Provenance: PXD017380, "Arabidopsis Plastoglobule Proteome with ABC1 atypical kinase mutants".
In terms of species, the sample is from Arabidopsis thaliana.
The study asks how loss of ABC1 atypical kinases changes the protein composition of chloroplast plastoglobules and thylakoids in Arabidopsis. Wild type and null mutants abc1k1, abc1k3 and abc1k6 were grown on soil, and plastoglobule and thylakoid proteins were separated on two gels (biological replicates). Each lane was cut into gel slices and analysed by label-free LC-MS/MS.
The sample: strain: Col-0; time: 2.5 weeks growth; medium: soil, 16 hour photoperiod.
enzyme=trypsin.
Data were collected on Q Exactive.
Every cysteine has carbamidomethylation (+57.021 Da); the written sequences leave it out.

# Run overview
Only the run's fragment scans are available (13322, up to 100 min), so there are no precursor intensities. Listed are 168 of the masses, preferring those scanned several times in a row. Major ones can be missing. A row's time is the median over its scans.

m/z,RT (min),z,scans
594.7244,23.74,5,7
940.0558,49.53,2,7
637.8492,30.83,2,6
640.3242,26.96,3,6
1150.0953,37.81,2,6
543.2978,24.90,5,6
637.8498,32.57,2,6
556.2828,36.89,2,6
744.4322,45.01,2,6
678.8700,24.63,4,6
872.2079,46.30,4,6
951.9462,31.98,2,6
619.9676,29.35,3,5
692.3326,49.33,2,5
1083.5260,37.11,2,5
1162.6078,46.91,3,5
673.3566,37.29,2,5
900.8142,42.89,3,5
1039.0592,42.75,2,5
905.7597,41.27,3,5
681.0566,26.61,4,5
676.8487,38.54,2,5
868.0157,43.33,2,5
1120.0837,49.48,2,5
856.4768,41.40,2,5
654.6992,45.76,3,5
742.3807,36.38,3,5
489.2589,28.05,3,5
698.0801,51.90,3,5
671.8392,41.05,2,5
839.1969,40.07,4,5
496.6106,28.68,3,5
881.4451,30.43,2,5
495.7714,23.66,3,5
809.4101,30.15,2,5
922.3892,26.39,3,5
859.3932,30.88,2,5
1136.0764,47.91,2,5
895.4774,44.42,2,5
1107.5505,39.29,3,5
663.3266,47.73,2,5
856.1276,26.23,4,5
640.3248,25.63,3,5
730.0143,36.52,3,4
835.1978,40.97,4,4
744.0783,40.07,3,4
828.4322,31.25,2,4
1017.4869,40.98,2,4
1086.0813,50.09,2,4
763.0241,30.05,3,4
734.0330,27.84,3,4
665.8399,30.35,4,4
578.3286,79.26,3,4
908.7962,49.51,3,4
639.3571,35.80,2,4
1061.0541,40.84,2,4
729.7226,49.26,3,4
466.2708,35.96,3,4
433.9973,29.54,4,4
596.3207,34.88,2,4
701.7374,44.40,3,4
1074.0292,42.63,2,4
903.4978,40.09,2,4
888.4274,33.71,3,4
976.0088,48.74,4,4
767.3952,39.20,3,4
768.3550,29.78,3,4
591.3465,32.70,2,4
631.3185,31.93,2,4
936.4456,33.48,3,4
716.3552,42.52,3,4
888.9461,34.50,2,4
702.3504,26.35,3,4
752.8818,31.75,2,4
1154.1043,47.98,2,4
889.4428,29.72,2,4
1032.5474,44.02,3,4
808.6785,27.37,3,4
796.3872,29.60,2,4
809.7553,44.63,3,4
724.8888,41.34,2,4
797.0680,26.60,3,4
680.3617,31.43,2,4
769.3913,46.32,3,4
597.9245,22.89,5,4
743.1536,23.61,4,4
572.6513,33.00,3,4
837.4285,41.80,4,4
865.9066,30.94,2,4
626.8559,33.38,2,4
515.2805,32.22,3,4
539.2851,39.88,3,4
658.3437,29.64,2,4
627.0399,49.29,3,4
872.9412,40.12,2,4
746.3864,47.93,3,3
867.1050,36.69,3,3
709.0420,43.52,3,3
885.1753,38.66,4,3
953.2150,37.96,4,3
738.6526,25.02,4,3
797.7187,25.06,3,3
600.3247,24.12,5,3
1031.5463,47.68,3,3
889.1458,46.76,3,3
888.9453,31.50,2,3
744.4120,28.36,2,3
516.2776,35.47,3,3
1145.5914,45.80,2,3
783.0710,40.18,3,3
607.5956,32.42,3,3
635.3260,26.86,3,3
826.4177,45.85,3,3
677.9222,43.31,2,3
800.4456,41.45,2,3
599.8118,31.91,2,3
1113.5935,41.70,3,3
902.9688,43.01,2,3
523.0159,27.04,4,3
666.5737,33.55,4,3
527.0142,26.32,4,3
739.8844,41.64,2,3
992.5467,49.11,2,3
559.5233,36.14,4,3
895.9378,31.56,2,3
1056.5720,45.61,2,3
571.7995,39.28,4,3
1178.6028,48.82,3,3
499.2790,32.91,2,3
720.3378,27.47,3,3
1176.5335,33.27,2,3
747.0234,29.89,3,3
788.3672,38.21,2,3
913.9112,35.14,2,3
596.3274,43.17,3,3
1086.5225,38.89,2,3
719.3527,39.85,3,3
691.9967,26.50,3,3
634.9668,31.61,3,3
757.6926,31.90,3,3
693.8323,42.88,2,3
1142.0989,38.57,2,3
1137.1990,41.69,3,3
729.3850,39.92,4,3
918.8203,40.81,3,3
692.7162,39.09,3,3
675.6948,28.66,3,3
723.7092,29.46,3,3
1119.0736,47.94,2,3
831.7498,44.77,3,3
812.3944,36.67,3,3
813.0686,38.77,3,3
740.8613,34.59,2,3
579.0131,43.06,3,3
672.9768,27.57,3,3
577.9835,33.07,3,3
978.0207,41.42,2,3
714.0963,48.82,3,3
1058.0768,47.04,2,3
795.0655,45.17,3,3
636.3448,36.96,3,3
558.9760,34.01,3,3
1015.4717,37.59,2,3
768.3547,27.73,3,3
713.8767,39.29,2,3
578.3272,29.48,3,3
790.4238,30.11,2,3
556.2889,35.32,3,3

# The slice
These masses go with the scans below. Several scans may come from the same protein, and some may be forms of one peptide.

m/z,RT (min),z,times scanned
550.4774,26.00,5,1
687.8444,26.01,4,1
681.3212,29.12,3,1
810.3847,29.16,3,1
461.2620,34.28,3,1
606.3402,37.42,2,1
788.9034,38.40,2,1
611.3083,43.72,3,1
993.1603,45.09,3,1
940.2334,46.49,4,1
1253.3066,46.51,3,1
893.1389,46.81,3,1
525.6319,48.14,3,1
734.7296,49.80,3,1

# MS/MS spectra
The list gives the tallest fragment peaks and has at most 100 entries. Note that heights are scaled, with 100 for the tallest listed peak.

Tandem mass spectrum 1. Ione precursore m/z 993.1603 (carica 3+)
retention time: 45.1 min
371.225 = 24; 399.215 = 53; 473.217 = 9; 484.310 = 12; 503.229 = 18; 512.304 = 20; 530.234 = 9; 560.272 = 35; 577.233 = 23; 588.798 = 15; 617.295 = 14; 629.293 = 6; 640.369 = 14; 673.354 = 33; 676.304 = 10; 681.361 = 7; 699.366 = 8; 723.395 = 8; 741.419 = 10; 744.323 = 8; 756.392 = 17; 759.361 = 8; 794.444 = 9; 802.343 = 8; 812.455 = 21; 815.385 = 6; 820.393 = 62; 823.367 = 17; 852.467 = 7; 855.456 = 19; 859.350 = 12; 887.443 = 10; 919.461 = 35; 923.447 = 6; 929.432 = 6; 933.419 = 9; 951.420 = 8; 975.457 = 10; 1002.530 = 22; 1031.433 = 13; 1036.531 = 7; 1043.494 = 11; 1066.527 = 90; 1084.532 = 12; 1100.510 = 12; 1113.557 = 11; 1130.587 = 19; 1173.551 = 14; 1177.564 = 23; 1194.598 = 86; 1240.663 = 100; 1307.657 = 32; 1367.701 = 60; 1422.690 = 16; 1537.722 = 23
Assignments: y6 at 560.272, y7 at 673.354, y8 at 820.393, y9 at 919.461, y10 at 1066.527, y11 at 1194.598, y12 at 1307.657, y13 at 1422.690, y14 at 1537.722, b5 at 512.304, b6 at 640.369, b7 at 741.419, b8 at 812.455, y8-64 at 756.392, y9-64 at 855.456, y10-64 at 1002.530, y11-64 at 1130.587, y11-17 at 1177.564, y11-18^2 at 588.798, b7-18 at 723.395, b8-18 at 794.444
Candidates: {"GIDLIQTAGPDLM[+15.9949]VDDIQFVM[+15.9949]LGSGDPK": "probable, 90%"}

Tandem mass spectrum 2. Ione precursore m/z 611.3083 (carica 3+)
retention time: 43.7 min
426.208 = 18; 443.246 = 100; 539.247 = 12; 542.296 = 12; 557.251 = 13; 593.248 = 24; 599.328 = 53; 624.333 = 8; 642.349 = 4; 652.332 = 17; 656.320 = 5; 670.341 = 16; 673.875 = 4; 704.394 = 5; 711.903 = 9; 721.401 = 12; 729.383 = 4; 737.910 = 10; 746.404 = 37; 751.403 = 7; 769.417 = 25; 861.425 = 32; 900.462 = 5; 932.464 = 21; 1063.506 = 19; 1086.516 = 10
Assignments: y5 at 542.296, y6 at 599.328, y7 at 746.404, y8 at 861.425, y9 at 932.464, y10 at 1063.506, b5 at 557.251, b6 at 670.341, b7 at 769.417, b8 at 900.462, b10 at 1086.516, y4-17 at 426.208, b5-18 at 539.247, b6-18 at 652.332, b7-18 at 751.403, a6 at 642.349
Candidates: {"EAIDQIVMADFGVPGNR": "secure, 99%"}

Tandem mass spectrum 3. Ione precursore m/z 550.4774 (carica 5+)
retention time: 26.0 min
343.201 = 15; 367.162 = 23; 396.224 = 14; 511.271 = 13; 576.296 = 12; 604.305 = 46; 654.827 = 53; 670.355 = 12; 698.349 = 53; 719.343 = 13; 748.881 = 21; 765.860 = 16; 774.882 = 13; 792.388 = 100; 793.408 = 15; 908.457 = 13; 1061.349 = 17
Assignments: y5 at 670.355, y7 at 908.457, y8^2 at 511.271, y10^2 at 604.305, y11^2 at 654.827, y12^2 at 698.349, y13^2 at 748.881, y14^2 at 792.388, b3 at 343.201, int. PPGD at 367.162
Candidates: {"QLTPPGDQQTVSTSTGEITHHEEKK": "probable, 90%"}

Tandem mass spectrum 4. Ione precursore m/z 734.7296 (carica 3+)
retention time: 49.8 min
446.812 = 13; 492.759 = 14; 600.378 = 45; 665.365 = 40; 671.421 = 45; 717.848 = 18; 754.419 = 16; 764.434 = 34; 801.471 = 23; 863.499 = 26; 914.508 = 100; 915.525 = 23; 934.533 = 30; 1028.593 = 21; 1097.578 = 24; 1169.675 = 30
Assignments: y5 at 665.365, y6 at 764.434, y7 at 863.499, y8 at 934.533, y9 at 1097.578
Candidates: {"SLTSSTSSLGLAYAVVSW[+3.9949]LQK": "outside chance, 35%", "another sequence or form": "favoured, 65%"}

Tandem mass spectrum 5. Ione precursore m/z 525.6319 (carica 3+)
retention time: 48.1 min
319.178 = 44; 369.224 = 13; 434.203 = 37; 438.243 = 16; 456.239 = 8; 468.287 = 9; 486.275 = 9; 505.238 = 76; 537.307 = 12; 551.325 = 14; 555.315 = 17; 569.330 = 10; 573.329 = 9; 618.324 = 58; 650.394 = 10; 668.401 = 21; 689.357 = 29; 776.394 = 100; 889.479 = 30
Assignments: y3 at 319.178, y4 at 434.203, y5 at 505.238, y6 at 618.324, y7 at 689.357, y8 at 776.394, y9 at 889.479, b6 at 573.329, b5-18 at 468.287, b6-18 at 555.315, b7-18 at 668.401
Candidates: {"TATLVSIISALADSGR": "secure, 99%"}

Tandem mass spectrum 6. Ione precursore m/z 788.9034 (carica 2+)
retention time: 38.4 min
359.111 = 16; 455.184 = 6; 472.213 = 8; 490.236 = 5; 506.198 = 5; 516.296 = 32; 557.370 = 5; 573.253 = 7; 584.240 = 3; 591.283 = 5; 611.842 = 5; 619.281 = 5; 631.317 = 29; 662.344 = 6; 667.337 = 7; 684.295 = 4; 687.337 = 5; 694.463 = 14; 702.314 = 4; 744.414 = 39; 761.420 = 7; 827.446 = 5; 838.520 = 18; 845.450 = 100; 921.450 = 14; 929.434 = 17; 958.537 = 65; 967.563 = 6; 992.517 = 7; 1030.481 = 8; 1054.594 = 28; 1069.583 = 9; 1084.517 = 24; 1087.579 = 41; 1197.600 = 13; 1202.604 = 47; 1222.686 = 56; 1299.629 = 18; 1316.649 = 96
Assignments: y4 at 516.296, y5 at 631.317, y6 at 744.414, y7 at 845.450, y8 at 958.537, y9 at 1087.579, y10 at 1202.604, y11 at 1316.649, b4 at 490.236, b5 at 619.281, y7-18 at 827.446, y9-18 at 1069.583, y11-17 at 1299.629, b4-18 at 472.213, a5 at 591.283
Candidates: {"LFNDELTLDNINR": "secure, 99%"}

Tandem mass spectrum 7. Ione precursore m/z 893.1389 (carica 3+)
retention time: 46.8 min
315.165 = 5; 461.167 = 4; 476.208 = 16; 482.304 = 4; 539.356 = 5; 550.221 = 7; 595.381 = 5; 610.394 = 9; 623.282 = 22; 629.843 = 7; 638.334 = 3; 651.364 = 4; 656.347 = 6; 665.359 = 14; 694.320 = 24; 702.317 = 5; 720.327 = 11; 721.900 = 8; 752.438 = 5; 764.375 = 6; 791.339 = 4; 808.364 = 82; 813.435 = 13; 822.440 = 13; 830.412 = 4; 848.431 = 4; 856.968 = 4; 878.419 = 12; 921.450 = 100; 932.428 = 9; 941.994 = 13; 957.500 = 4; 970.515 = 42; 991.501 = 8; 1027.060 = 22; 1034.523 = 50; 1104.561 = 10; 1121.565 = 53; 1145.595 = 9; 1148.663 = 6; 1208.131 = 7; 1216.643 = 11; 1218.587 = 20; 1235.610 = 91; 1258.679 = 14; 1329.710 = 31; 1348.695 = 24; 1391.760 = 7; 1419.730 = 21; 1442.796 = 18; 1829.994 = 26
Assignments: y4 at 476.208, y5 at 623.282, y6 at 694.320, y7 at 808.364, y8 at 921.450, y9 at 1034.523, y10 at 1121.565, y11 at 1235.610, y12 at 1348.695, y13 at 1419.730, y17 at 1829.994, b5 at 550.221, b7 at 720.327, b8 at 848.431, b11 at 1145.595, b12 at 1258.679, b12^2 at 629.843, b13 at 1329.710, b13^2 at 665.359, b14 at 1442.796, b14^2 at 721.900, b16^2 at 822.440, y7-17 at 791.339, y11-17 at 1218.587, b7-18 at 702.317, b8-18 at 830.412, b16-18^2 at 813.435, int. PSLLAL at 595.381
Candidates: {"VM[+15.9949]TSDGLKPSLLALNSLINAFGEDR": "secure, 99%"}

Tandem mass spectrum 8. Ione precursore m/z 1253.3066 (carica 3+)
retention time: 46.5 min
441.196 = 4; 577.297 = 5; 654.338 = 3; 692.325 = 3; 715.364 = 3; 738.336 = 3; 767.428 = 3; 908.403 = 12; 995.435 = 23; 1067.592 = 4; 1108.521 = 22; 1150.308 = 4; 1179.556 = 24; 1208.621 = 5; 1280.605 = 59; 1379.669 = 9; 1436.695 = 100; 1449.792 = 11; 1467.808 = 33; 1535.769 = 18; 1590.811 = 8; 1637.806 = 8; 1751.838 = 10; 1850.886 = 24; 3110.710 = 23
Assignments: y5 at 577.297, y6 at 692.325, y8 at 908.403, y9 at 995.435, y10 at 1108.521, y11 at 1179.556, y12 at 1280.605, y13 at 1379.669, y14 at 1436.695, y15 at 1535.769, y17 at 1751.838, y18 at 1850.886, b7 at 767.428, b10 at 1067.592, b14 at 1467.808, b14-18 at 1449.792
Candidates: {"LKPEEAVQATLSSLPDEVVDTVGVTALSSEDSVSER": "probable, 90%"}

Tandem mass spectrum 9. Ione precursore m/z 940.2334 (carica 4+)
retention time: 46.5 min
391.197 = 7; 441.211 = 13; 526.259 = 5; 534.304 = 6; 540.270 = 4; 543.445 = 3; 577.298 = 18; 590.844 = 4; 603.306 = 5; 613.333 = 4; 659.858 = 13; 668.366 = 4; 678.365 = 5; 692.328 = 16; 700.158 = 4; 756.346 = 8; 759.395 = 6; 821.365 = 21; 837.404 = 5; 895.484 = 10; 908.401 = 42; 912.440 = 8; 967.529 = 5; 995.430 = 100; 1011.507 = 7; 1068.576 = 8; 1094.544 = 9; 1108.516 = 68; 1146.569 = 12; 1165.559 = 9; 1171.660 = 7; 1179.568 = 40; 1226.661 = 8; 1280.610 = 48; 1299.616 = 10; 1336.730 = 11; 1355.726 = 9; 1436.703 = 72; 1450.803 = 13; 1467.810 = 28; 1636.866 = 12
The same neutral mass as scan 8, at another charge and at about the same time. The peaks in common include that scan's y5, y6, y8, y9, y10, y11, y12 and y14.
Assignments: y3 at 391.197, y5 at 577.298, y6 at 692.328, y7 at 821.365, y8 at 908.401, y9 at 995.430, y10 at 1108.516, y11 at 1179.568, y12 at 1280.610, y14 at 1436.703, b6 at 668.366, b8 at 895.484, b10^2 at 534.304, b11^2 at 590.844, b14 at 1467.810, y15-18^2 at 759.395, b13-18 at 1336.730, b14-17 at 1450.803, int. PDEVV at 540.270
Candidates: {"LKPEEAVQATLSSLPDEVVDTVGVTALSSEDSVSER": "probable, 90%"}

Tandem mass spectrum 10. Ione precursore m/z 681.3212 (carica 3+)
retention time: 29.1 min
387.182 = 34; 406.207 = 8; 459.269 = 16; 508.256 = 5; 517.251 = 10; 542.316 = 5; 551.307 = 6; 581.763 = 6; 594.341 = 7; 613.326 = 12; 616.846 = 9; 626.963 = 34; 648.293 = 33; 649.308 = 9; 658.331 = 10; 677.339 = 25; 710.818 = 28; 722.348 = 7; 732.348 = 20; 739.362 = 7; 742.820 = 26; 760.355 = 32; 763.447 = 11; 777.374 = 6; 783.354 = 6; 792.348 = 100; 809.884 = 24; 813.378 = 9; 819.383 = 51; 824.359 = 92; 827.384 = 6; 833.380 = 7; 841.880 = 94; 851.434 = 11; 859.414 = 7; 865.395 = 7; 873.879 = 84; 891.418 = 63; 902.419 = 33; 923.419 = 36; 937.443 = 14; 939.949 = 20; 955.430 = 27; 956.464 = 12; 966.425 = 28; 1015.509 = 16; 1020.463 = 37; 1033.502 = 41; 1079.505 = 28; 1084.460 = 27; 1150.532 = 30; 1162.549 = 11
Assignments: y6 at 732.348, y7 at 819.383, y8 at 966.425, y9 at 1079.505, y12^2 at 742.820, y13^2 at 824.359, y14^2 at 873.879, y15^2 at 923.419, y8-64 at 902.419, y9-64 at 1015.509, y10-64 at 1162.549, y12-64^2 at 710.818, y13-64^2 at 792.348, y14-64^2 at 841.880, y15-64^2 at 891.418
Candidates: {"VPVVYEEM[+15.9949]IM[+15.9949]SGCKPDR": "secure, 99%"}

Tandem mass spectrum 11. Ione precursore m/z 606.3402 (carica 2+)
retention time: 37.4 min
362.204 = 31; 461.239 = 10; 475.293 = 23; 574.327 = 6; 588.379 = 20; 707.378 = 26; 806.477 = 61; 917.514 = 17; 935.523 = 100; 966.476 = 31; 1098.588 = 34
Assignments: y3 at 362.204, y4 at 475.293, y5 at 588.379, y7 at 806.477, y8 at 935.523, y9 at 1098.588, y8-18 at 917.514, int. EAFL at 461.239
Candidates: {"LYEAFLLSQK": "secure, 99%"}

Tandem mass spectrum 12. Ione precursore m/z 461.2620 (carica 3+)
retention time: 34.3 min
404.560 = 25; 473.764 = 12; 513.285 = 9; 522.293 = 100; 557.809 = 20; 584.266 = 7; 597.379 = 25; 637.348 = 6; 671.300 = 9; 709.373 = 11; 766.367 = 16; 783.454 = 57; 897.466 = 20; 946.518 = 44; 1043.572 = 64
Assignments: y5 at 597.379, y6 at 783.454, y7 at 946.518, y7^2 at 473.764, y8 at 1043.572, y8^2 at 522.293, y9^2 at 557.809, y10^3 at 404.560, y8-18^2 at 513.285, int. PYWH at 584.266, int. PYWHS at 671.300
Candidates: {"AVPAPYWHSLIK": "probable, 90%"}

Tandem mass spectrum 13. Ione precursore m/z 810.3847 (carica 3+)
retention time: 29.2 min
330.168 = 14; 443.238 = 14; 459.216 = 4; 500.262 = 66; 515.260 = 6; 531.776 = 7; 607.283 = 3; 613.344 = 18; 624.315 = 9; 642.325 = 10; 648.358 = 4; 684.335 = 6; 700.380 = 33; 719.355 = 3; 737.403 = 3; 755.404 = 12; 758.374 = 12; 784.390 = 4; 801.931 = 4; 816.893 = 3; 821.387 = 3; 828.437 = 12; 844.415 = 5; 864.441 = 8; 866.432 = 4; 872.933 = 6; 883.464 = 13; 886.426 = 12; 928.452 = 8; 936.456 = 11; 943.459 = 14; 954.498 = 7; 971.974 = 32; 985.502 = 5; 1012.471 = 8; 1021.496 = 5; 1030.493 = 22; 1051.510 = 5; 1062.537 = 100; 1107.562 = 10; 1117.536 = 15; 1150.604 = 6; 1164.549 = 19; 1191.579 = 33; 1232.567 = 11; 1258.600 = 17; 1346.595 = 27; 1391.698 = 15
Assignments: y4 at 443.238, y5 at 500.262, y6 at 613.344, y7 at 700.380, y8 at 828.437, y9 at 943.459, y10 at 1030.493, y11 at 1117.536, y12 at 1232.567, y13 at 1346.595, b8 at 642.325, b9 at 755.404, b10 at 883.464, b11 at 954.498, y10-18 at 1012.471, b8-18 at 624.315, b9-18 at 737.403, b10-17 at 866.432
Candidates: {"IGQAGSGALQAENDSSDQSIGPNGR": "secure, 99%"}

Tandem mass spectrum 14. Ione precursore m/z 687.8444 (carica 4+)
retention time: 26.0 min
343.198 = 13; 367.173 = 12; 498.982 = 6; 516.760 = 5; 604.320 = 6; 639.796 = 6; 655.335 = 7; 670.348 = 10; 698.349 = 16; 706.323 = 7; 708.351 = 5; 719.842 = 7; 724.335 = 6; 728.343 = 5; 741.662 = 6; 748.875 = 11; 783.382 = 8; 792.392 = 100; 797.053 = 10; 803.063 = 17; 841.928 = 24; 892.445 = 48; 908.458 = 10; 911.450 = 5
Same neutral mass as scan 3, at another charge and at about the same time. Shared peaks include scan 3's b3, y5, y7, y12^2, y13^2 and y14^2.
Assignments: y5 at 670.348, y7 at 908.458, y12^2 at 698.349, y13^2 at 748.875, y14^2 at 792.392, y15^2 at 841.928, y16^2 at 892.445, b3 at 343.198, y14-18^2 at 783.382
Candidates: {"QLTPPGDQQTVSTSTGEITHHEEKK": "probable, 90%"}

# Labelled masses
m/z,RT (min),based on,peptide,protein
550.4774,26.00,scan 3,QLTPPGDQQTVSTSTGEITHHEEKK,SS1
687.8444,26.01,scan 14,QLTPPGDQQTVSTSTGEITHHEEKK,SS1
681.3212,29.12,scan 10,VPVVYEEM[+15.9949]IM[+15.9949]SGCKPDR,CRP1
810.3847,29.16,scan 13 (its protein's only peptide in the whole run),IGQAGSGALQAENDSSDQSIGPNGR,TAF5 (rests on one peptide)
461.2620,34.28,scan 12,AVPAPYWHSLIK,CRP1
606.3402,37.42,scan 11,LYEAFLLSQK,CRP1
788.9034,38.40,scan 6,LFNDELTLDNINR,LETM2
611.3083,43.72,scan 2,EAIDQIVMADFGVPGNR,SS1
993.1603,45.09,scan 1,GIDLIQTAGPDLM[+15.9949]VDDIQFVM[+15.9949]LGSGDPK,SS1
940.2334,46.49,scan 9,LKPEEAVQATLSSLPDEVVDTVGVTALSSEDSVSER,LETM2
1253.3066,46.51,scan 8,LKPEEAVQATLSSLPDEVVDTVGVTALSSEDSVSER,LETM2
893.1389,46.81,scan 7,VM[+15.9949]TSDGLKPSLLALNSLINAFGEDR,CRP1
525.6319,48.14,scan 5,TATLVSIISALADSGR,CRP1
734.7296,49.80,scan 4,SLTSSTSSLGLAYAVVSW[+3.9949]LQK (only a guess),"CRP1, if the peptide is right"

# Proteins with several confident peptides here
- Scans 1, 2, 3 and 14: 3 peptides of Starch synthase 1, chloroplastic/amyloplastic (SS1, Q9FNF2). These scans cover residues 81-122 and 472-499 of its 652 residues.
- Scans 5, 7, 10, 11 and 12: 5 peptides of Pentatricopeptide repeat-containing protein At5g42310, chloroplastic (CRP1, Q8L844). These scans cover residues 127-138, 183-192, 304-319, 609-633 and 673-689 of its 709 residues. Scan 4 may belong here too.
- Scans 6, 8 and 9: 2 peptides of Mitochondrial proton/calcium exchanger protein (LETM2, F4IBH5). These scans cover residues 344-356 and 459-494 of its 736 residues.